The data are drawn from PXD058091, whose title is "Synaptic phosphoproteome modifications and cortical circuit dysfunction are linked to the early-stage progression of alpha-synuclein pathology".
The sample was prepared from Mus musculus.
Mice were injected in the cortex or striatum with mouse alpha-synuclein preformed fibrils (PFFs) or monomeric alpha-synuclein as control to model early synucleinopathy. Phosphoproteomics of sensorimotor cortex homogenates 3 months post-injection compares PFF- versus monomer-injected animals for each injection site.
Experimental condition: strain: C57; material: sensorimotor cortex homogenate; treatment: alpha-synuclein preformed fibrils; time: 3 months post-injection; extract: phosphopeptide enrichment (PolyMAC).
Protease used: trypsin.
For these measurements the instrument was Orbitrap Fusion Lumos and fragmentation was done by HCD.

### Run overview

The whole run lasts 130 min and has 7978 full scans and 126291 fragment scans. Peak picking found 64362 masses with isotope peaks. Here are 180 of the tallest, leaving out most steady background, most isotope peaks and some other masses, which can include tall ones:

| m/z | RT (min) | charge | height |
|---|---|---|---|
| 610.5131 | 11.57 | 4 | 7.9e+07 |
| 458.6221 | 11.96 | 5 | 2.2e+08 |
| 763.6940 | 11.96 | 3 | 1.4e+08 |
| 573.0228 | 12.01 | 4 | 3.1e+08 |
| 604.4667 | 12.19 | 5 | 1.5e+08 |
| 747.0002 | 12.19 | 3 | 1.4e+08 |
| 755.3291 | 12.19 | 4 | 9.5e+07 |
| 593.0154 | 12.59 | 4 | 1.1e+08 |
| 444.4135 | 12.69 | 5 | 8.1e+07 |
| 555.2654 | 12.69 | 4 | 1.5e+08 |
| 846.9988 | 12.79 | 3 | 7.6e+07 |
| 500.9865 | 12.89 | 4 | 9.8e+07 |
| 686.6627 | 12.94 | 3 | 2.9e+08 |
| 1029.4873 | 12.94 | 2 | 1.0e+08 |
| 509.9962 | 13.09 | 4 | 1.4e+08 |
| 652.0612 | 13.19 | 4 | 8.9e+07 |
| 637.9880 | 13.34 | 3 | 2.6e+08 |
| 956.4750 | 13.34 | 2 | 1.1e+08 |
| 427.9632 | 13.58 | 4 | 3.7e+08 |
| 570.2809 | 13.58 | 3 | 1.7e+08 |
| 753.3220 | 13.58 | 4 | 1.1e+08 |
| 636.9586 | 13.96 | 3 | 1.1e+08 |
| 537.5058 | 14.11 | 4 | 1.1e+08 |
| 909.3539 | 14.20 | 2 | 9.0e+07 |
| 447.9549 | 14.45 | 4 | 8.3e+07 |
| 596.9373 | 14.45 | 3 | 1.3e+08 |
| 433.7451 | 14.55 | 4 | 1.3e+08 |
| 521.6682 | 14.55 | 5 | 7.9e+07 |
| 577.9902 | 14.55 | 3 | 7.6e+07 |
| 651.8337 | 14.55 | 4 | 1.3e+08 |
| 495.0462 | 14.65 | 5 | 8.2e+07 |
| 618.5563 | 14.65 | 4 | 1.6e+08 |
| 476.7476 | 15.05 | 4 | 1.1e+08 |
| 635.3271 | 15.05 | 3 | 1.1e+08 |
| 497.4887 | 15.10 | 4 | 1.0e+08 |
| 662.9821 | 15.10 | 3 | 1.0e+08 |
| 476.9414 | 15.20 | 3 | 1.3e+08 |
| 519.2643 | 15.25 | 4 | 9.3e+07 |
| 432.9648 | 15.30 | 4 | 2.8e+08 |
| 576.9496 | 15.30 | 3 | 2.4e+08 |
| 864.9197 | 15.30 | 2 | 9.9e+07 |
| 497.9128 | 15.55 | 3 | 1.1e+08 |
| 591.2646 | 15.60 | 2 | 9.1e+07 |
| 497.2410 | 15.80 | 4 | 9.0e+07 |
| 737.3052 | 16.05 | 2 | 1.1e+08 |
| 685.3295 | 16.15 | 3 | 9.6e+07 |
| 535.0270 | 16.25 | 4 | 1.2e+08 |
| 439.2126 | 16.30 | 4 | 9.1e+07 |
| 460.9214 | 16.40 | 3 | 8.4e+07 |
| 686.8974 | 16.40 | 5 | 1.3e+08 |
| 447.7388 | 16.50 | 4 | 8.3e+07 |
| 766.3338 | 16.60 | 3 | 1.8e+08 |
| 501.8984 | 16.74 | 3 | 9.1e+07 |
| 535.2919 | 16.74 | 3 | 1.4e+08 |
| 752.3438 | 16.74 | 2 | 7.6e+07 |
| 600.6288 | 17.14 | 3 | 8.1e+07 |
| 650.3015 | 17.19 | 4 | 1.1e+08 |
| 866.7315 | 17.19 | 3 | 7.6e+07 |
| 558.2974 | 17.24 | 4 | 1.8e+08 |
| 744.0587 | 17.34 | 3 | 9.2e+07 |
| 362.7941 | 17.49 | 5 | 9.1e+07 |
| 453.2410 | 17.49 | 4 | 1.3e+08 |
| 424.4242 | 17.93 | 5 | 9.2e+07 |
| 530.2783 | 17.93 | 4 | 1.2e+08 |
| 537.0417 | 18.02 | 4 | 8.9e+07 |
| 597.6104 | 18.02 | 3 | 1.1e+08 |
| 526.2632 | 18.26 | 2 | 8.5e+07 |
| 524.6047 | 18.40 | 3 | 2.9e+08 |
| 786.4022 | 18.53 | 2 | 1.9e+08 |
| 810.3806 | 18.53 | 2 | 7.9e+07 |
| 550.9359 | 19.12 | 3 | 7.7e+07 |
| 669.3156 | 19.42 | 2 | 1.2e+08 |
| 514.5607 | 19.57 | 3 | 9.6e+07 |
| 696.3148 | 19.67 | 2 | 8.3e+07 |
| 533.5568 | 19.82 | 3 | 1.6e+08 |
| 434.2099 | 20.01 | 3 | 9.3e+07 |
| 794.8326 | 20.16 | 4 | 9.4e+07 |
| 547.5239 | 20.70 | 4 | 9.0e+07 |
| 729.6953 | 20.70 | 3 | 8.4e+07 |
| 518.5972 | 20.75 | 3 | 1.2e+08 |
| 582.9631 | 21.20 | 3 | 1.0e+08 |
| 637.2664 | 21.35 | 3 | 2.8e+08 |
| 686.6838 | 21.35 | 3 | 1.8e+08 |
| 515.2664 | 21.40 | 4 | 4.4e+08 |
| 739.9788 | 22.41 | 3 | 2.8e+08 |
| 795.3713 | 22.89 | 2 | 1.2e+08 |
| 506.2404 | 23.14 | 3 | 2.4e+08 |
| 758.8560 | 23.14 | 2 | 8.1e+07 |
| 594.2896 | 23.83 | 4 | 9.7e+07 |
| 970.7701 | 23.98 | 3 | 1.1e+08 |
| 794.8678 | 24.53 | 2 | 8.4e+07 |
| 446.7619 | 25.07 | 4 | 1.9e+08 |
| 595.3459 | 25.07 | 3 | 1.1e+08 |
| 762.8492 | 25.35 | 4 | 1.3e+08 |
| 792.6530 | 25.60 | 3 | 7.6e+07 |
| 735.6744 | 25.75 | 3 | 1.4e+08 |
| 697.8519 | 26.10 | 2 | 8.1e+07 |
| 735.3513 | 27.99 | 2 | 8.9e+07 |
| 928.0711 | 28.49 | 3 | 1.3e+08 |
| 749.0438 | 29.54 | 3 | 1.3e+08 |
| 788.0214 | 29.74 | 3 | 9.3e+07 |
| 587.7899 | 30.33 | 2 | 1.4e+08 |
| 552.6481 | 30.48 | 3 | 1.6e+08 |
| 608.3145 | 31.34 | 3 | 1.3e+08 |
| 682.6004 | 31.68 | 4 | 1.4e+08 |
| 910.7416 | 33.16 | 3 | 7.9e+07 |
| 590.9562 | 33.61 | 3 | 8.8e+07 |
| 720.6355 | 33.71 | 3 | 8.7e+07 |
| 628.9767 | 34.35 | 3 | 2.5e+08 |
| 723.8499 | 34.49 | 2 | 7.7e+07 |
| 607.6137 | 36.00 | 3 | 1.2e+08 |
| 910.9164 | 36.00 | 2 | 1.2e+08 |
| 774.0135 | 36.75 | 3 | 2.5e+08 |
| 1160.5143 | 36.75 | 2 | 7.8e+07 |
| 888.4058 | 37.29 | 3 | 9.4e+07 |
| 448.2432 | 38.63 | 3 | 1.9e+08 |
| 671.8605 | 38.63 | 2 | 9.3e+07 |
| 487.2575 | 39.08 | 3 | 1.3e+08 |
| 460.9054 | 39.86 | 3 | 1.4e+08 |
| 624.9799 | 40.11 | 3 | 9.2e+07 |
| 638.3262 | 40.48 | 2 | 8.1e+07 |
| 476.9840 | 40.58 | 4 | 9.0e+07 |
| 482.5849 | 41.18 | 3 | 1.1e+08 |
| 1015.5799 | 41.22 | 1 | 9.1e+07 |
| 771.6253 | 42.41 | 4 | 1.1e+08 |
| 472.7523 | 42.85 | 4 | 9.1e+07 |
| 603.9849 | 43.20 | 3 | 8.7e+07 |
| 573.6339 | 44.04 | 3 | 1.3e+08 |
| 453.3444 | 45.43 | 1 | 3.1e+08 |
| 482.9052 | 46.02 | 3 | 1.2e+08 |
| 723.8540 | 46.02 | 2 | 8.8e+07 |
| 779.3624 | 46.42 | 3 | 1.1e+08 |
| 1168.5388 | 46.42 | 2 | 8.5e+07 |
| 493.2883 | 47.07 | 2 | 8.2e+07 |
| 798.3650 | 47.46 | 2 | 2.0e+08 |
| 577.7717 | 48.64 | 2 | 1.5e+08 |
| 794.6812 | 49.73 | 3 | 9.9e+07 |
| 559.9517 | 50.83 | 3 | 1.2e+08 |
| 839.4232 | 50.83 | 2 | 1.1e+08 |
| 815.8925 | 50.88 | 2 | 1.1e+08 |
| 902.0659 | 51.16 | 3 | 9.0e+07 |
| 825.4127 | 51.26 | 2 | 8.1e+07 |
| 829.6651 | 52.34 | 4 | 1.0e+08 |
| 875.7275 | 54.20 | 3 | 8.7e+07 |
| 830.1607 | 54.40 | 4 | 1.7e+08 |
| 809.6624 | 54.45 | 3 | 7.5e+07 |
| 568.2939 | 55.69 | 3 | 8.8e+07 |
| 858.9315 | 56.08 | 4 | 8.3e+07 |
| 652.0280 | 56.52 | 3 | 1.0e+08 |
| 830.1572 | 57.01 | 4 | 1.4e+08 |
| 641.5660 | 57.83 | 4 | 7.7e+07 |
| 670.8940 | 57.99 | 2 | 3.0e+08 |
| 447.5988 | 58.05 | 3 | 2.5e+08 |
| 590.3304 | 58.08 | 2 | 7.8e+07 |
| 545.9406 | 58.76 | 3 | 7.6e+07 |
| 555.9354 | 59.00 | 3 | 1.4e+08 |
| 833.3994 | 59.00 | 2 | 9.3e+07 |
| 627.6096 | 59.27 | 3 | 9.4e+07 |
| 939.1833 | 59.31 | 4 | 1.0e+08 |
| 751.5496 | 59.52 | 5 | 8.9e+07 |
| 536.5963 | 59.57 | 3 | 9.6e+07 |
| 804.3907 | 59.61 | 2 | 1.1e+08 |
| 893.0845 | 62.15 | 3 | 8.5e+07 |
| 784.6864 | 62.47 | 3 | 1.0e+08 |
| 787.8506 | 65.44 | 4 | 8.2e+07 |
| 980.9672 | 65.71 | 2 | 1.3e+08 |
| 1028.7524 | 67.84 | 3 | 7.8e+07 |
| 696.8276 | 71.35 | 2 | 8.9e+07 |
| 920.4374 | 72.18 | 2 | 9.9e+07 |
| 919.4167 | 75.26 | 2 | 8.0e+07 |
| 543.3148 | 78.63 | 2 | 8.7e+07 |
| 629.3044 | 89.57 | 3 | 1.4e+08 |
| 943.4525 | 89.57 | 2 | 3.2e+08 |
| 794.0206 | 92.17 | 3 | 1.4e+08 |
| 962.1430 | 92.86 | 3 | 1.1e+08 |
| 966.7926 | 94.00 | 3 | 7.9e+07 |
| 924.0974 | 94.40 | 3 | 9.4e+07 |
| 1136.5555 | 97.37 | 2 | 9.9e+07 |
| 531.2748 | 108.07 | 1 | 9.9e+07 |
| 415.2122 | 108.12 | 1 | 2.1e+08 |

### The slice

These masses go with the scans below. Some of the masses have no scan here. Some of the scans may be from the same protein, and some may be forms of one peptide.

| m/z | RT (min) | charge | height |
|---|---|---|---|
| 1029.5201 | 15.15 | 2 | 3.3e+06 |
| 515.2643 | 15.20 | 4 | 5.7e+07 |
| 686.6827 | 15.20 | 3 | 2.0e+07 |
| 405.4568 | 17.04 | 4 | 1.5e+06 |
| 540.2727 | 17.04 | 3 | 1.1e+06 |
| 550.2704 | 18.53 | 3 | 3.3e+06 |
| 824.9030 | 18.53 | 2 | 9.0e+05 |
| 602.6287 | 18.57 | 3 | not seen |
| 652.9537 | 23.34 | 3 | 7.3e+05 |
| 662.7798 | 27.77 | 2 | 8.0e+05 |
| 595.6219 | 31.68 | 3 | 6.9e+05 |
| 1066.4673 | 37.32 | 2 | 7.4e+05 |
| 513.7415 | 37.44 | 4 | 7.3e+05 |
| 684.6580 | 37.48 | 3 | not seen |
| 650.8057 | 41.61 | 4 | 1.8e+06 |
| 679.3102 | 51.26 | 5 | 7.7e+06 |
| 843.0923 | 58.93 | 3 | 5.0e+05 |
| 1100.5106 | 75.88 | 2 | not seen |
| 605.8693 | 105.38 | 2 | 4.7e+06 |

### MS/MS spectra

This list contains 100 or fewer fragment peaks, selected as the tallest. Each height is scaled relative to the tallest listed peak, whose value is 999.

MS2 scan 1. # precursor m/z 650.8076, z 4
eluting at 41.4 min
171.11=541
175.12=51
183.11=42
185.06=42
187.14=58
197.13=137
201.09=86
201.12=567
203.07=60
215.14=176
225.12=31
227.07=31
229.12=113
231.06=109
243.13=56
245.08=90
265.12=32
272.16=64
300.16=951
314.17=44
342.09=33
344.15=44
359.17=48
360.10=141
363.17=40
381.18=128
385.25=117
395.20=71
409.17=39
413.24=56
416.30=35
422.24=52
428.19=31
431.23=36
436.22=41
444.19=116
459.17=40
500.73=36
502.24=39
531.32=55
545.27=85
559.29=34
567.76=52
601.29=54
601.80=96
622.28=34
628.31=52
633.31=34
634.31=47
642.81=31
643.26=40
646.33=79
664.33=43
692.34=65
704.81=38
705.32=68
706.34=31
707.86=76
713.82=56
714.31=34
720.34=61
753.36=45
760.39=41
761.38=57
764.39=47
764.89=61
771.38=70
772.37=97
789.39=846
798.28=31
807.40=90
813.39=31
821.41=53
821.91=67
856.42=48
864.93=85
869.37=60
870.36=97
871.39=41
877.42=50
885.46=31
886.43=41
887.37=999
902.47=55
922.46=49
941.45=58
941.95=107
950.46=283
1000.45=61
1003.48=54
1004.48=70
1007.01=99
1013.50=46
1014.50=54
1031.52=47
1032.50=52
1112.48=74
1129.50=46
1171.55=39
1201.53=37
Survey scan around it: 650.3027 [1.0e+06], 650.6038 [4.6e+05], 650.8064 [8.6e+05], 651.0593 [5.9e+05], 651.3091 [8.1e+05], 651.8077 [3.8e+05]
Peptide call: DLDDELGNSNLSRPQYHSHFQK [confident, 99%]
Protein: Microtubule-associated tumor suppressor candidate 2 homolog (Mtus2, Q3UHD3)
Assignments: 201.12 = a2; 950.46 = y16++; 229.12 = b2; 941.95 = y16-NH3++; 1007.01 = y17++; 864.93 = y14++; 646.33 = y5; 707.86 = y11++; 821.91 = y13++ iso1; 764.89 = y12++ iso1; 941.45 = y16-H2O++; 821.41 = y13++; 422.24 = y3; 628.31 = y5-H2O; 856.42 = y14-NH3++; 764.39 = y12++; 344.15 = b3; 664.33 = y10++; 459.17 = b4; 1171.55 = y9; 559.29 = y4; 706.34 = b13-H2O++

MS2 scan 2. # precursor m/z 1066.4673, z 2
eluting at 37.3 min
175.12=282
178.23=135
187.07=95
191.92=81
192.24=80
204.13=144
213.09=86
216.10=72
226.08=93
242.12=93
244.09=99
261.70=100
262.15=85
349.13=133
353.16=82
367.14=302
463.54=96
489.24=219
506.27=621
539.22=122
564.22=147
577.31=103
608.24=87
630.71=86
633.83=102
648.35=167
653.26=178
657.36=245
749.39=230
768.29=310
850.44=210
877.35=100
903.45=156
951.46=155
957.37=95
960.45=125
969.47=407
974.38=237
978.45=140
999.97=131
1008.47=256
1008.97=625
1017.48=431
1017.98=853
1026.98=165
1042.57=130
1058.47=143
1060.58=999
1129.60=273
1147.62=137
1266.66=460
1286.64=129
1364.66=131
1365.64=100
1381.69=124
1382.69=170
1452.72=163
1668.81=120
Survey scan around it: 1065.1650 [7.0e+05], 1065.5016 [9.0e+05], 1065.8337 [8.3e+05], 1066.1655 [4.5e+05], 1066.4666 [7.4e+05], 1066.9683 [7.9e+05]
Peptide call: DNHSQADHS[Phospho]PLTTAAPFSR [confident, 99%]
Protein: SH3 domain-binding protein 1 (Sh3bp1, P55194)
Assignments: 1060.58 = y10; 1017.98 = parent-H3PO4++ iso1; 1008.97 = y18++; 506.27 = y4; 1266.66 = y12-H3PO4; 1017.48 = parent-H3PO4++; 768.29 = b7; 367.14 = b3; 175.12 = y1; 1129.60 = y11-H3PO4; 974.38 = b9-H3PO4; 749.39 = y7; 489.24 = y4-NH3; 850.44 = y8; 653.26 = b6; 1382.69 = y13-H3PO4 iso1; 648.35 = y6; 1452.72 = y14-H3PO4; 564.22 = b5-H2O; 349.13 = b3-H2O; 1364.66 = y12; 1042.57 = y10-H2O; 1381.69 = y13-H3PO4; 577.31 = y5; 633.83 = y12-H3PO4++; 187.07 = AD internal; 262.15 = y2; 353.16 = HSQ internal; 216.10 = SQ internal

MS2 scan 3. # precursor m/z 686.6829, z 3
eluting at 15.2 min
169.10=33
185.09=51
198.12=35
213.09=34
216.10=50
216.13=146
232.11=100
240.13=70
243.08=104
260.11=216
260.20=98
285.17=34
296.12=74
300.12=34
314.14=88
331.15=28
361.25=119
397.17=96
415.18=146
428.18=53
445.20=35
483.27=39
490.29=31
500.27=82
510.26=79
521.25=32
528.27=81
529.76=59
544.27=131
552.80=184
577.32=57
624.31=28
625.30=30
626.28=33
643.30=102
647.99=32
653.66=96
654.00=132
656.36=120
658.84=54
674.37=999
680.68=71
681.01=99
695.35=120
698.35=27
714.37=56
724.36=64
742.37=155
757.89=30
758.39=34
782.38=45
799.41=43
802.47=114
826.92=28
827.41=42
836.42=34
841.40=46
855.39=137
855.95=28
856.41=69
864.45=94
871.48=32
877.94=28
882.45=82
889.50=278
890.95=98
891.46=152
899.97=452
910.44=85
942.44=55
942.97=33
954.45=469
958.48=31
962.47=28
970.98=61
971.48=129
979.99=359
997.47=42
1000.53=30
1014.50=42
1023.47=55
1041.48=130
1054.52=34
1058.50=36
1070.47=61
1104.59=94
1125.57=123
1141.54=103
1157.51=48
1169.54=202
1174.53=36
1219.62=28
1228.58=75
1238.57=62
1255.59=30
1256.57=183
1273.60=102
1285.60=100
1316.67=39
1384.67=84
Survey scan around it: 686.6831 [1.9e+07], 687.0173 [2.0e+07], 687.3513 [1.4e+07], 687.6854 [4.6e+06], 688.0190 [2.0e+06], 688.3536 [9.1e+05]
Peptide call: VC[Carbamidomethyl]AGRPTPDSQSKPSETLK [confident, 99%]
Protein: Synaptojanin-1 (Synj1, Q8CHC4)
Assignments: 674.37 = y6; 954.45 = b9; 899.97 = y17++; 979.99 = y18++; 889.50 = y8; 260.11 = b2; 1169.54 = b11; 552.80 = y10++; 1256.57 = b12; 742.37 = b7; 891.46 = y17-NH3++; 216.13 = SK internal; 415.18 = PSET internal; 654.00 = y18+++ iso1; 544.27 = b5; 1041.48 = b10; 971.48 = y18-NH3++; 656.36 = y6-H2O; 361.25 = y3; 802.47 = y7; 1141.54 = a11; 643.30 = PDSQSK internal; 232.11 = a2; 681.01 = parent-NH3+++; 260.20 = y2; 653.66 = y18+++; 864.45 = y16++; 1104.59 = y10; 314.14 = TPD internal; 1384.67 = b13; 500.27 = y9-H2O++; 528.27 = PSETL internal; 1228.58 = a12; 296.12 = TPD-H2O internal; 680.68 = parent-H2O+++; 724.36 = b7-H2O; 1238.57 = b12-H2O; 970.98 = y18-H2O++; 577.32 = y5; 714.37 = a7; 1023.47 = b10-H2O; 658.84 = y12++; 428.18 = PDSQ internal; 185.09 = PS internal; 216.10 = SQ internal; 1316.67 = y12; 198.12 = SK-H2O internal; 445.20 = C[Carbamidomethyl]AGR internal; 300.12 = PDS internal; 285.17 = AGR internal; 213.09 = PD internal; 758.39 = y14++ iso1; 626.28 = PTPDSQ internal; 521.25 = b10++; 490.29 = y4; 757.89 = y14++; 1000.53 = y9-NH3; 855.95 = y16-NH3++; 1219.62 = y11; 331.15 = b3

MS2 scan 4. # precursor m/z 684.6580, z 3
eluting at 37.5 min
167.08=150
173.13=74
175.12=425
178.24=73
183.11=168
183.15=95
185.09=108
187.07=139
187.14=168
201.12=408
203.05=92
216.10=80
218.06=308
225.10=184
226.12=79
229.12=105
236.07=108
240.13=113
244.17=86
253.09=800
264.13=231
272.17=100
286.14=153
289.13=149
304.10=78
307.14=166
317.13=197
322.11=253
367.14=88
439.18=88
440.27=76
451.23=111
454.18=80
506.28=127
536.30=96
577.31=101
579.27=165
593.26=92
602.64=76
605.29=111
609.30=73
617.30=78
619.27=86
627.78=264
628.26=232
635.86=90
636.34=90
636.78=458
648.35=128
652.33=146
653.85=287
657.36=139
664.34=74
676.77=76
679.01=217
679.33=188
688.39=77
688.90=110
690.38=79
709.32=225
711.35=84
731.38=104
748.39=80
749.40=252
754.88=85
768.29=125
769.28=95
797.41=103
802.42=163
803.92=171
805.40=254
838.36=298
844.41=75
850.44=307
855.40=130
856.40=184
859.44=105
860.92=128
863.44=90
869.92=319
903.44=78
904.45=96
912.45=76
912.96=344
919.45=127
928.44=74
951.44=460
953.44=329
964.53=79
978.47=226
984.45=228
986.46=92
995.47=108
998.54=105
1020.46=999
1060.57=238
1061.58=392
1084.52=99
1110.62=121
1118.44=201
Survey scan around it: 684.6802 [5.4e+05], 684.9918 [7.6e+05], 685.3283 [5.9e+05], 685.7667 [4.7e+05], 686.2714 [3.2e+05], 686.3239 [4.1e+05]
Against scan 2, the neutral mass is about 79.97 Da lighter. Recurring here: scan 2's b7, y1, y4, y5, y6, y7, y8 and y10.
Peptide call: DNHSQADHSPLTTAAPFSR [probable, 90%]
Protein: SH3 domain-binding protein 1 (Sh3bp1, P55194)
Assignments: 175.12 = y1; 850.44 = y8; 749.40 = y7; 1060.57 = y10; 648.35 = y6; 506.28 = y4; 768.29 = b7; 731.38 = y7-H2O; 577.31 = y5; 593.26 = b11-NH3++; 367.14 = b3; 454.18 = b4; 903.44 = y17-NH3++

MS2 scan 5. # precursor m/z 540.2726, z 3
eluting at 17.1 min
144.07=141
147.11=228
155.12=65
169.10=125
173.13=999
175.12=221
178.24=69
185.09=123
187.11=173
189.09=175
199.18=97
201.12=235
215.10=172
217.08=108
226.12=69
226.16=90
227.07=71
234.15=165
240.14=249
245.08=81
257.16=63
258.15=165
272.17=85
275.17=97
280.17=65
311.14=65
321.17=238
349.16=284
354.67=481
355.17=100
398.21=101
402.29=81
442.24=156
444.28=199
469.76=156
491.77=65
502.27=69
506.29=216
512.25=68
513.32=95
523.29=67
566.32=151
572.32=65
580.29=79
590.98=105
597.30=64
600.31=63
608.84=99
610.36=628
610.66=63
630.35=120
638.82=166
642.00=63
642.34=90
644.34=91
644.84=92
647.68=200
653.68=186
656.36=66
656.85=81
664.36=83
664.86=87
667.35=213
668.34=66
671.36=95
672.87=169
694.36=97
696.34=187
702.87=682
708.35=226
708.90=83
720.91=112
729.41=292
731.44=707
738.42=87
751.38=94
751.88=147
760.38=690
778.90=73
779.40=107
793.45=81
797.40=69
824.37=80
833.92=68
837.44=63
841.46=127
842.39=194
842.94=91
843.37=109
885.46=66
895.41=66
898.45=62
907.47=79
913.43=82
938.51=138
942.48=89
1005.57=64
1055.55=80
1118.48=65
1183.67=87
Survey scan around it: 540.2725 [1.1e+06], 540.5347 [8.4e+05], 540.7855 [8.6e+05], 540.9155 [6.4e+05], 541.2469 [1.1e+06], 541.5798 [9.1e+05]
Peptide call: VDASDEDRISEVRK [confident, 99%]
Protein: Synaptojanin-1 (Synj1, Q8CHC4)
Assignments: 760.38 = y13++; 702.87 = y12++; 147.11 = y1; 667.35 = y11++; 444.28 = y7++; 187.11 = a2; 215.10 = b2; 258.15 = a3; 566.32 = y9++; 751.88 = y13-NH3++; 355.17 = b4-H2O; 694.36 = y12-NH3++; 513.32 = y4-H2O; 751.38 = y13-H2O++; 402.29 = y3; 257.16 = y4-H2O++

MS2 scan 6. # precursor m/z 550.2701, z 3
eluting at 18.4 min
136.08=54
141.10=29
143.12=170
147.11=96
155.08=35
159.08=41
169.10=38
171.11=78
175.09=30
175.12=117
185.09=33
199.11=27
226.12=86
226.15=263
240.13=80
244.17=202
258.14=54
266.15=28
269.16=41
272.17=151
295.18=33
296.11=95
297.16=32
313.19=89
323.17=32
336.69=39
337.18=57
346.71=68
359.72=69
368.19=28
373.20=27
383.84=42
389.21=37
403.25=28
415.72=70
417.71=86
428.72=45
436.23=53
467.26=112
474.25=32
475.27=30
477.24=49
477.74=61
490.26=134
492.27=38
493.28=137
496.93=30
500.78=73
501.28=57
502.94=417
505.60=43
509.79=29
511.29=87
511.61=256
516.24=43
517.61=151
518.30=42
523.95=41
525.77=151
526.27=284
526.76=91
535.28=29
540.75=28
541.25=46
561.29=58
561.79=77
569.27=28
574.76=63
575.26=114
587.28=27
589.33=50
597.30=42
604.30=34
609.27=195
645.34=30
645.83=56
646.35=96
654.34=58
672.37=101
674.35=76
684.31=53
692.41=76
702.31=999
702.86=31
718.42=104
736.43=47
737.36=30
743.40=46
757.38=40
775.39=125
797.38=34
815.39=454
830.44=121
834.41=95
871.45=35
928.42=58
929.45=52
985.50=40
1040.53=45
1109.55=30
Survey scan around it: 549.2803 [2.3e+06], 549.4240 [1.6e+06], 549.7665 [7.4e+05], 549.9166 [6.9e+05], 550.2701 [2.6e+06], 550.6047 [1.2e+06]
Peptide call: ERTEADLPKPTS[Phospho]PK [probable, 95%] or ERTEADLPKPT[Phospho]SPK [unlikely, 5%]
Positional isomers that this scan does not fully resolve.
Protein: SH3 domain-binding protein 1 (Sh3bp1, P55194)
Assignments (first sequence): 702.31 = b6; 815.39 = b7; 226.15 = y2-H2O; 244.17 = y2; 609.27 = y5; 517.61 = parent-H3PO4+++; 147.11 = y1; 834.41 = y7; 313.19 = y3-H3PO4; 511.29 = y5-H3PO4; 417.71 = y7++; 654.34 = b12-H3PO4++; 736.43 = y7-H3PO4; 1040.53 = b9; 516.24 = b4; 797.38 = b7-H2O; 474.25 = y8++; 702.86 = b13-H3PO4++; 737.36 = y6; 569.27 = b5-H2O; 587.28 = b5

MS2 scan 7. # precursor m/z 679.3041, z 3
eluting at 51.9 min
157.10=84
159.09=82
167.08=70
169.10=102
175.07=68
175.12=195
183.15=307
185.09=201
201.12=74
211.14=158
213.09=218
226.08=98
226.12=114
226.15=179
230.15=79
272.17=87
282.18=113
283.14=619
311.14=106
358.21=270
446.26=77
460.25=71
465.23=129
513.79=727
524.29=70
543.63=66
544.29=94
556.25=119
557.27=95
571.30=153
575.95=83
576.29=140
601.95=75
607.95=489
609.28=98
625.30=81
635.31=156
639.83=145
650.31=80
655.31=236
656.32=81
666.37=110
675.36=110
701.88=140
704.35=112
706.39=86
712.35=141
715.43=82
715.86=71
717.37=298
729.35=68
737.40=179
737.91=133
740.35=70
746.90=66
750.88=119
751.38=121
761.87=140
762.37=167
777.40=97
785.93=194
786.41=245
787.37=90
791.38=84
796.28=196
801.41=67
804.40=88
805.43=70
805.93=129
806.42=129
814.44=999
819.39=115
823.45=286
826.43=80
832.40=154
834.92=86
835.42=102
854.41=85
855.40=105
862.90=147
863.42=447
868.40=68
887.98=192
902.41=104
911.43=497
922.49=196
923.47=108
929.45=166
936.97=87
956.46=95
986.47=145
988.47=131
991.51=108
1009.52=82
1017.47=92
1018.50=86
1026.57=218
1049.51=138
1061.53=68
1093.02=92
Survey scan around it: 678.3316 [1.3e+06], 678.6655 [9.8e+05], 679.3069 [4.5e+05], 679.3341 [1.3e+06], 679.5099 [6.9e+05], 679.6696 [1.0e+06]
Peptide call: C[Carbamidomethyl]LS[Phospho]PGSAPSLGPDGGGGGSGLR [unlikely, 25%] or C[Carbamidomethyl]LSPGS[Phospho]APSLGPDGGGGGSGLR [unlikely, 15%] or C[Carbamidomethyl]LSPGSAPS[Phospho]LGPDGGGGGSGLR [unlikely, 15%]
Positional isomers that this scan does not fully resolve.
Protein: Transcription factor SOX-10 (Sox10, Q04888), if the peptide is right
Assignments (first sequence): 717.37 = y9; 175.12 = y1; 929.45 = y11; 832.40 = y10; 986.47 = y12; 712.35 = y17-H2O++; 465.23 = y11++

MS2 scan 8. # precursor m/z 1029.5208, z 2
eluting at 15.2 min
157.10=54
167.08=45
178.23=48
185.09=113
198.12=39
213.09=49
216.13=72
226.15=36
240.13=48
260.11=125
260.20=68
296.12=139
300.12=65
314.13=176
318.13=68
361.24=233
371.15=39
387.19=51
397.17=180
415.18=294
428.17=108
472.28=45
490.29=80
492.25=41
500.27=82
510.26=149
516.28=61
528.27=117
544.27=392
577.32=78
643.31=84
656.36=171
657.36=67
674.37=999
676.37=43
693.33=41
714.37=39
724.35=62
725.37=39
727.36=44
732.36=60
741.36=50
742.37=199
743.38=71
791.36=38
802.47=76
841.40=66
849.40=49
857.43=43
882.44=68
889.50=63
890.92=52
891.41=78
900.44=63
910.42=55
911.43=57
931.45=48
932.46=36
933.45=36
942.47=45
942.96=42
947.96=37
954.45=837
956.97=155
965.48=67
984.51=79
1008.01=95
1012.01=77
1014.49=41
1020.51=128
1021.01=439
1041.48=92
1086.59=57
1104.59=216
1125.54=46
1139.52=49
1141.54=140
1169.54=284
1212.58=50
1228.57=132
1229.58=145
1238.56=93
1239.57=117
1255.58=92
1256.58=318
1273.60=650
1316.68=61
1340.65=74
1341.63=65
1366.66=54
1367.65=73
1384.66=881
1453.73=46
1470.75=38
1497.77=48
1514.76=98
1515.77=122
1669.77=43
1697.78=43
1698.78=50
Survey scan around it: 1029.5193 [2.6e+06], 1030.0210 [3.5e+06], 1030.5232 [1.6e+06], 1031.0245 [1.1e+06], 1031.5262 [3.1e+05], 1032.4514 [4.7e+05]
Same neutral mass as scan 3, in a different charge state and at about the same time. The peaks in common include that scan's y3, y4, y5, y6, y7, y8, y10 and y12.
Peptide call: VC[Carbamidomethyl]AGRPTPDSQSKPSETLK [confident, 99%]
Protein: Synaptojanin-1 (Synj1, Q8CHC4)
Assignments: 674.37 = y6; 1384.66 = b13; 954.45 = b9; 1021.01 = parent-NH3++; 544.27 = b5; 1256.58 = b12; 415.18 = PSET internal; 1169.54 = b11; 361.24 = y3; 1104.59 = y10; 742.37 = b7; 314.13 = TPD internal; 656.36 = y6-H2O; 1229.58 = a12 iso1; 1141.54 = a11; 296.12 = TPD-H2O internal; 1228.57 = a12; 1020.51 = parent-H2O++; 260.11 = b2; 1515.77 = y14 iso1; 1239.57 = b12-H2O iso1; 528.27 = PSETL internal; 185.09 = PS internal; 1514.76 = y14; 1238.56 = b12-H2O; 1041.48 = b10; 643.31 = PDSQSK internal; 500.27 = y9-H2O++; 490.29 = y4; 577.32 = y5; 891.41 = b17-NH3++; 802.47 = y7; 1367.65 = b13-H2O iso1; 216.13 = SK internal; 318.13 = SET internal; 260.20 = y2; 300.12 = PDS internal; 889.50 = y8; 724.35 = b7-H2O; 1316.68 = y12; 732.36 = b14-H2O++; 1366.66 = b13-H2O; 157.10 = PS-CO internal; 890.92 = b17-H2O++; 741.36 = b14++; 1698.78 = b16 iso1; 213.09 = PD internal; 849.40 = b16++; 167.08 = PS-H2O internal; 472.28 = y4-H2O; 1697.78 = b16; 198.12 = SK-H2O internal; 714.37 = a7; 947.96 = b18-NH3++; 226.15 = KP internal

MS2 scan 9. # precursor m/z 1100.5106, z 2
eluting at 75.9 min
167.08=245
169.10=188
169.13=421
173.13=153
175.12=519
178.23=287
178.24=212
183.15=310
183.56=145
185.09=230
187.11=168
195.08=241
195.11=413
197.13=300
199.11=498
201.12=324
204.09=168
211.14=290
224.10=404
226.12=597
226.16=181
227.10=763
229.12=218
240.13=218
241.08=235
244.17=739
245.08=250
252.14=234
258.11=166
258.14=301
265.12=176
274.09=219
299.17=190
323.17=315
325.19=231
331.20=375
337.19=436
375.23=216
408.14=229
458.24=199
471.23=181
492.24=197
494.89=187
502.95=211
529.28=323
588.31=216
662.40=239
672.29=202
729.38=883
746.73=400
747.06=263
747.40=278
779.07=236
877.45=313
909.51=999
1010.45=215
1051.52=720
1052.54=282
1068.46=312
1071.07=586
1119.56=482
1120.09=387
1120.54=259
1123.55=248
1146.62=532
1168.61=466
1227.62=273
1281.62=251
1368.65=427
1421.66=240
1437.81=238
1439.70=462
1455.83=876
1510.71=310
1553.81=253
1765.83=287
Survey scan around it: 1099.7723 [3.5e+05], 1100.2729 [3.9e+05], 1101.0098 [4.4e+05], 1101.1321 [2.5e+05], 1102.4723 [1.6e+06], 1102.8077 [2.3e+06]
Peptide call: IPGS[Phospho]PSAAASSADMTFGGLASPK [probable, 90%]
Protein: E3 ubiquitin-protein ligase MYCBP2 (Mycbp2, Q7TPH6)
Assignments: 244.17 = y2; 1051.52 = parent-H3PO4++; 1439.70 = y15; 337.19 = b4-H3PO4; 1368.65 = y14; 331.20 = y3; 183.15 = a2; 1510.71 = y16; 211.14 = b2; 1765.83 = y19; 1281.62 = y13; 1123.55 = y11; 1421.66 = y15-H2O; 672.29 = b7-H2O; 299.17 = GGLA internal; 226.16 = y2-H2O

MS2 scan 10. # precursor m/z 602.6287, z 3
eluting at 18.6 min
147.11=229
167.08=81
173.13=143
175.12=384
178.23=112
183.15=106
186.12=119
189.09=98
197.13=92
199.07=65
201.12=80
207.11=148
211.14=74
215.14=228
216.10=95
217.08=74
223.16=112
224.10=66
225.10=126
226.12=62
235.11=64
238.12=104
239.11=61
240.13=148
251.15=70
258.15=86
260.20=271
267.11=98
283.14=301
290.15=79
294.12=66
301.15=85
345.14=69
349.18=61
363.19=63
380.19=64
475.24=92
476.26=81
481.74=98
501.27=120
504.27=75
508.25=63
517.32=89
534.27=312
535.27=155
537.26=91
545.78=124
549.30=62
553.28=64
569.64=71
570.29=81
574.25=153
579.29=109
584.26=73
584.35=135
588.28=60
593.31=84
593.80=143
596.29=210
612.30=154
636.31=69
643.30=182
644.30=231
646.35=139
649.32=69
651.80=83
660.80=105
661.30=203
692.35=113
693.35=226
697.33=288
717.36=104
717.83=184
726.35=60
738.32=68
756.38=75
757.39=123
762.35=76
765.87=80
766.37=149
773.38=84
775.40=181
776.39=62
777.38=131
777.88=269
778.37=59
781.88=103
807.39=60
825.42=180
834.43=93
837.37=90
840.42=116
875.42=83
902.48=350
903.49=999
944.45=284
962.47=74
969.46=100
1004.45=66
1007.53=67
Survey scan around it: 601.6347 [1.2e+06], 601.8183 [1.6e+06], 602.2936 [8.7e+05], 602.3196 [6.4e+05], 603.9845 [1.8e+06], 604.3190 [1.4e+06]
Peptide call: EIKDQNDHKYPFDR with an M+1 precursor [confident, 99%]
Protein: WASH complex subunit 4 (Washc4, Q3UMB9)
Assignments: 175.12 = y1; 534.27 = y4; 697.33 = y5; 215.14 = a2; 596.29 = y9++; 717.83 = y11++; 825.42 = y6; 545.78 = b9-H2O++; 781.88 = y12++; 481.74 = y7++; 651.80 = y10-NH3++; 290.15 = y2; 962.47 = y7; 636.31 = b10++

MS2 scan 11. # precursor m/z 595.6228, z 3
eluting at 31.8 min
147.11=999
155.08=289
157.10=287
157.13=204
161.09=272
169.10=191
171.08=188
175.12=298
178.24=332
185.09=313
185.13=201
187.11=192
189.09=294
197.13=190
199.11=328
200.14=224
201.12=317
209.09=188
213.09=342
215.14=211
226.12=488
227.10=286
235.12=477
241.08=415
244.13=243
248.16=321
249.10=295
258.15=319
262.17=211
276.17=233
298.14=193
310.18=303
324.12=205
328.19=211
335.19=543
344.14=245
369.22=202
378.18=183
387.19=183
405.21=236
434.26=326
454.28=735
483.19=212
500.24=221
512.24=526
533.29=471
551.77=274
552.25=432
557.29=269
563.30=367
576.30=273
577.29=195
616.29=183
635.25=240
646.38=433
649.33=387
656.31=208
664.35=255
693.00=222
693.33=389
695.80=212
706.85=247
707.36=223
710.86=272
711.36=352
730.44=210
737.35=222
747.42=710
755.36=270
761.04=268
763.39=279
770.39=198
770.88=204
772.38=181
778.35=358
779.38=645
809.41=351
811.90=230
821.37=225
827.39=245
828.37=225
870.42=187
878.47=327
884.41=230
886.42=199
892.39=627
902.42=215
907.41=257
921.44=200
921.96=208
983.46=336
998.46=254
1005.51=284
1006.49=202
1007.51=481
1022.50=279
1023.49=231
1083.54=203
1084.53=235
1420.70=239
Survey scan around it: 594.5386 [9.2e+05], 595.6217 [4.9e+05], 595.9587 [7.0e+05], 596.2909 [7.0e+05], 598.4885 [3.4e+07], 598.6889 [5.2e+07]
Peptide call: TRIT[Phospho]PEEMTLKEEK [likely, 65%] or T[Phospho]RITPEEMTLKEEK [unlikely, 35%]
Positional isomers that this scan does not fully resolve.
Protein: Serine-rich coiled-coil domain-containing protein 2 (Ccser2, Q3UHI0)
Assignments (first sequence): 147.11 = y1; 454.28 = b4-H3PO4; 747.42 = y6; 1007.51 = y8; 533.29 = y4; 646.38 = y5; 552.25 = b4; 778.35 = b6; 809.41 = b7-H3PO4; 878.47 = y7; 258.15 = y2-H2O; 755.36 = b12++; 405.21 = y3; 276.17 = b5-H3PO4++; 770.88 = b13-H3PO4++; 387.19 = y3-H2O

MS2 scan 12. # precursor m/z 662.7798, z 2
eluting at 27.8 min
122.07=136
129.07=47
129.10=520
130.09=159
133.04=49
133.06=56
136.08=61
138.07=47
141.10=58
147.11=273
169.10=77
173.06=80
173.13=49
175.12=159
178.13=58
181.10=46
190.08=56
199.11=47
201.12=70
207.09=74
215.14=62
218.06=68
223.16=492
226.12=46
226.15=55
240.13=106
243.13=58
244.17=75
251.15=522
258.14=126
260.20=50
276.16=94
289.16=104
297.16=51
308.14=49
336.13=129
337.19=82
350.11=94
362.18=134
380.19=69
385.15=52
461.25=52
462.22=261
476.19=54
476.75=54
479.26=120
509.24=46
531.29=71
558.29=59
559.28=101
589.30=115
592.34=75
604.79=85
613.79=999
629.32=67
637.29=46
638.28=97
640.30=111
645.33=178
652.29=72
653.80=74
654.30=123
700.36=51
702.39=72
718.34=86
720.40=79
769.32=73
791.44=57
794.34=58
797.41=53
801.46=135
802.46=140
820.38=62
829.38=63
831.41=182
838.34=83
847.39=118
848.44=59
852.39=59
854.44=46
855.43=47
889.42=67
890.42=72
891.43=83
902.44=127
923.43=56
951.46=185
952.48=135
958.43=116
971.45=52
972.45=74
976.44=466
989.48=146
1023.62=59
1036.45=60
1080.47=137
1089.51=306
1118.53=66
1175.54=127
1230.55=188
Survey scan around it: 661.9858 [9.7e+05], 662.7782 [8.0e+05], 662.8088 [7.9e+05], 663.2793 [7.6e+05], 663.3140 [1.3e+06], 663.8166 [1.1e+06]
Peptide call: HLEEEMS[Phospho]LEK [confident, 99%]
Protein: Synaptojanin-1 (Synj1, Q8CHC4)
Assignments: 613.79 = parent-H3PO4++; 251.15 = b2; 129.10 = y1-H2O; 223.16 = a2; 976.44 = y8-H3PO4; 1089.51 = y9-H3PO4; 147.11 = y1; 130.09 = y1-NH3; 1080.47 = b9-H3PO4; 362.18 = b3-H2O; 258.14 = y2-H2O; 847.39 = y7-H3PO4; 589.30 = y5-H3PO4; 638.28 = b5; 276.16 = y2; 718.34 = y6-H3PO4; 838.34 = b7-H3PO4; 769.32 = b6; 380.19 = b3; 509.24 = b4

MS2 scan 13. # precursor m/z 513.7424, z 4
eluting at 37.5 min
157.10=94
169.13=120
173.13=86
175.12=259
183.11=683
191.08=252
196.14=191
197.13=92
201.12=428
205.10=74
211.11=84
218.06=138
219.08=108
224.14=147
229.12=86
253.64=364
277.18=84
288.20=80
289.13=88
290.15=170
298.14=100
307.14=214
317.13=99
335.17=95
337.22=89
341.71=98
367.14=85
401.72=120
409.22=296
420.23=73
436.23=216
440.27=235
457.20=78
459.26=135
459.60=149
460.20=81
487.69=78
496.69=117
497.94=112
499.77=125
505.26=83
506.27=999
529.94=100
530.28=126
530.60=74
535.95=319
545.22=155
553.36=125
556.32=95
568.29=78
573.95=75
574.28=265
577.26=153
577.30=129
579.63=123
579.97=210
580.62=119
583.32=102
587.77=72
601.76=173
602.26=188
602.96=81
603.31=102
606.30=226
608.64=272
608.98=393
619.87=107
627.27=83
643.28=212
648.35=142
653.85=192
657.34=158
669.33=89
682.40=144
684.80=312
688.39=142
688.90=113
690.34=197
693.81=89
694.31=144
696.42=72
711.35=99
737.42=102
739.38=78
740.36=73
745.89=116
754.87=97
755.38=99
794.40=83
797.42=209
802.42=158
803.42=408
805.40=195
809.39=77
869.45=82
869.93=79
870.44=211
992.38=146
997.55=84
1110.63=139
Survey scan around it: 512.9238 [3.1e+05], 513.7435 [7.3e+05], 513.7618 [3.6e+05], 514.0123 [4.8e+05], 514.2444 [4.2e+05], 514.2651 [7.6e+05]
The same neutral mass as scan 4, in a different charge state and at about the same time. Shared peaks include scan 4's b3, y1, y4 and y6.
Peptide call: DNHSQADHSPLTTAAPFSR [confident, 99%]
Protein: SH3 domain-binding protein 1 (Sh3bp1, P55194)
Assignments: 506.27 = y4; 253.64 = y4++; 409.22 = y3; 175.12 = y1; 643.28 = b12-H2O++; 602.26 = b11++ iso1; 601.76 = b11++; 545.22 = b10++; 992.38 = b9; 694.31 = b13-H2O++ iso1; 648.35 = y6; 496.69 = b9++; 693.81 = b13-H2O++; 367.14 = b3; 487.69 = b9-H2O++

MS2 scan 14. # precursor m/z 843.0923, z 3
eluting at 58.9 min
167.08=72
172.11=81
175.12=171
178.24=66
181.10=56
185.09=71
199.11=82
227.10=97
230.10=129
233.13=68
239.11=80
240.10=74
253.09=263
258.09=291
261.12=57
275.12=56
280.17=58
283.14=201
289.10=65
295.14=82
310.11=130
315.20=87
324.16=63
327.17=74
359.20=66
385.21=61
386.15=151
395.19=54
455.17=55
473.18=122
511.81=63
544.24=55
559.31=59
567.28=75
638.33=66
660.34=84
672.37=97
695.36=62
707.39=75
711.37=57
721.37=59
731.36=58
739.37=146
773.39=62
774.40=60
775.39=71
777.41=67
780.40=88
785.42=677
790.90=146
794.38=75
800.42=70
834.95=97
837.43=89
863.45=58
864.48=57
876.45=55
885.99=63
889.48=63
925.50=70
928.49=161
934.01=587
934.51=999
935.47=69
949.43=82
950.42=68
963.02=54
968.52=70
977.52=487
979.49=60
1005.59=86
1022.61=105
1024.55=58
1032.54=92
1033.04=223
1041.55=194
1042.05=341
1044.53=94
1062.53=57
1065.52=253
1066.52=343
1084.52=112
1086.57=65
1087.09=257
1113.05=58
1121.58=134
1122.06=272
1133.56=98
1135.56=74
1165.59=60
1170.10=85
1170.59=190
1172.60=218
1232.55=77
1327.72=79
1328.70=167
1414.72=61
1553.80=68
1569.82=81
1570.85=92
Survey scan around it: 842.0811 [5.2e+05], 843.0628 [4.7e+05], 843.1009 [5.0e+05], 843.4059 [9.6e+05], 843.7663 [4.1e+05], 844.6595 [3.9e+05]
Peptide call: TSPC[Carbamidomethyl]QSPTVPEYSAPSLPIRPSR [confident, 99%]
Protein: Synaptojanin-1 (Synj1, Q8CHC4)
Assignments: 934.51 = y17++ iso1; 785.42 = y14++; 934.01 = y17++; 977.52 = y18++; 1042.05 = y19++ iso1; 1033.04 = y19-NH3++; 1041.55 = y19++; 175.12 = y1; 386.15 = PC[Carbamidomethyl]Q internal; 1121.58 = y20++; 473.18 = SPC[Carbamidomethyl]Q internal; 1022.61 = y9; 1133.56 = b21++; 834.95 = y15++; 672.37 = y12++; 1032.54 = y19-H2O++; 837.43 = parent-NH3+++; 780.40 = y21+++; 1005.59 = y9-NH3; 1170.10 = y21++; 1569.82 = y14; 968.52 = y18-H2O++; 925.50 = y17-NH3++; 359.20 = y3; 511.81 = y9++; 385.21 = SPTV internal; 1113.05 = y20-NH3++

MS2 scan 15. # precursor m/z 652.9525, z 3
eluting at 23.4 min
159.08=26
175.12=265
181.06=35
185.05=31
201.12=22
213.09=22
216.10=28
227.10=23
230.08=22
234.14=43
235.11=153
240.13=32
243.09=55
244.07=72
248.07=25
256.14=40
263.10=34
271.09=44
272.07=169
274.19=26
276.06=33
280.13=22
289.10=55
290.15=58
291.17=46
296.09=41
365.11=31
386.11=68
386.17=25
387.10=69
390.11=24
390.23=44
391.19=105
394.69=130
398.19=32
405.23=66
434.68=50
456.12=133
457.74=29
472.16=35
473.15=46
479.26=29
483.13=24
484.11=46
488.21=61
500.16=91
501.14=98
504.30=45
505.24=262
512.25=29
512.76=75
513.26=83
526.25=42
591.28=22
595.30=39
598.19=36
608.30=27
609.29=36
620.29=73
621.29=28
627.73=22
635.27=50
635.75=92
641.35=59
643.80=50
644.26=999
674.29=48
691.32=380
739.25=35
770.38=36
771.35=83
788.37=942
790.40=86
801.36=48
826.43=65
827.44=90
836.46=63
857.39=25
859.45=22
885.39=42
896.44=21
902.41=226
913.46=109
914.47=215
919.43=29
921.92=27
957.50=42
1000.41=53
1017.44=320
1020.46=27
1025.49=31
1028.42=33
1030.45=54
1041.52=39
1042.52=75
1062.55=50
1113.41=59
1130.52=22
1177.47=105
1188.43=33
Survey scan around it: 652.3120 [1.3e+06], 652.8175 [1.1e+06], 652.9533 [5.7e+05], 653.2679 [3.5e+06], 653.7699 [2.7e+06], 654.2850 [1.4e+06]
Peptide call: EKGQTT[Phospho]PDTEVADDVGSK [possible, 50%] or EKGQT[Phospho]TPDTEVADDVGSK [unlikely, 25%] or EKGQTTPDT[Phospho]EVADDVGSK [unlikely, 15%]
Positional isomers that this scan does not fully resolve.
Protein: Dystrophin-related protein 2 (Drp2, Q05AA6)
Assignments (first sequence): 691.32 = y7; 902.41 = y9-NH3; 790.40 = y8; 620.29 = y6; 801.36 = y16-H3PO4++; 674.29 = y7-NH3; 291.17 = y3; 390.23 = y4; 234.14 = y2; 240.13 = b2-H2O; 919.43 = y9
Likely interfering peptide: QC[Carbamidomethyl]DNPWNTDR/2 at m/z 653.27, with 175.12 = y1; 289.10 = b2; 290.15 = y2; 391.19 = y3; 505.24 = y4; 788.37 = y6; 1017.44 = y8; 1177.47 = y9

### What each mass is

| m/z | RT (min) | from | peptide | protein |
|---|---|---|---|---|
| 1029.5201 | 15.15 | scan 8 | VC[Carbamidomethyl]AGRPTPDSQSKPSETLK | Synj1 |
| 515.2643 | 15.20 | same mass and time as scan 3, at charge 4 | VC[Carbamidomethyl]AGRPTPDSQSKPSETLK | Synj1 |
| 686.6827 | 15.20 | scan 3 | VC[Carbamidomethyl]AGRPTPDSQSKPSETLK | Synj1 |
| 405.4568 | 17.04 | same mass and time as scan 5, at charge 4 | VDASDEDRISEVRK | Synj1 |
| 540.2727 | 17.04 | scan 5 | VDASDEDRISEVRK | Synj1 |
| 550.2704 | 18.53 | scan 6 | ERTEADLPKPTS[Phospho]PK (site uncertain) | Sh3bp1 |
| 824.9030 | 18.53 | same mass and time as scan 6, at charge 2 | ERTEADLPKPTS[Phospho]PK (site uncertain) | Sh3bp1 |
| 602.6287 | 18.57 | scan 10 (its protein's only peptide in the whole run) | EIKDQNDHKYPFDR with an M+1 precursor | Washc4 (rests on one peptide) |
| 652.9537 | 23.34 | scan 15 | EKGQTT[Phospho]PDTEVADDVGSK (site uncertain) | Drp2 |
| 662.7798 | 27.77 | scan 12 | HLEEEMS[Phospho]LEK | Synj1 |
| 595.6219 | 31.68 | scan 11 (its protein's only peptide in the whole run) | TRIT[Phospho]PEEMTLKEEK (site uncertain) | Ccser2 (rests on one peptide) |
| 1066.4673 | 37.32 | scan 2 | DNHSQADHS[Phospho]PLTTAAPFSR | Sh3bp1 |
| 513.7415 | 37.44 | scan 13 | DNHSQADHSPLTTAAPFSR | Sh3bp1 |
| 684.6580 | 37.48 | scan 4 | DNHSQADHSPLTTAAPFSR | Sh3bp1 |
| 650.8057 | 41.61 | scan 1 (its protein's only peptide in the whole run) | DLDDELGNSNLSRPQYHSHFQK | Mtus2 (rests on one peptide) |
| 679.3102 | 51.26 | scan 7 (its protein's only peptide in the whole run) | C[Carbamidomethyl]LS[Phospho]PGSAPSLGPDGGGGGSGLR (only a guess) | Sox10, if the peptide is right (rests on one peptide) |
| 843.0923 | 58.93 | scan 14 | TSPC[Carbamidomethyl]QSPTVPEYSAPSLPIRPSR | Synj1 |
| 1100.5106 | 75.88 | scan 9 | IPGS[Phospho]PSAAASSADMTFGGLASPK | Mycbp2 |
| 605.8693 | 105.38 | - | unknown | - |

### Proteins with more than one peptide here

- Scans 2, 4, 6 and 13: 2 peptides of SH3 domain-binding protein 1 (Sh3bp1, P55194). These scans cover residues 254-272 and 524-537 of its 680 residues.
- Scans 3, 5, 8, 12 and 14: 4 peptides of Synaptojanin-1 (Synj1, Q8CHC4). These scans cover residues 108-121, 976-985, 1048-1070 and 1211-1229 of its 1574 residues.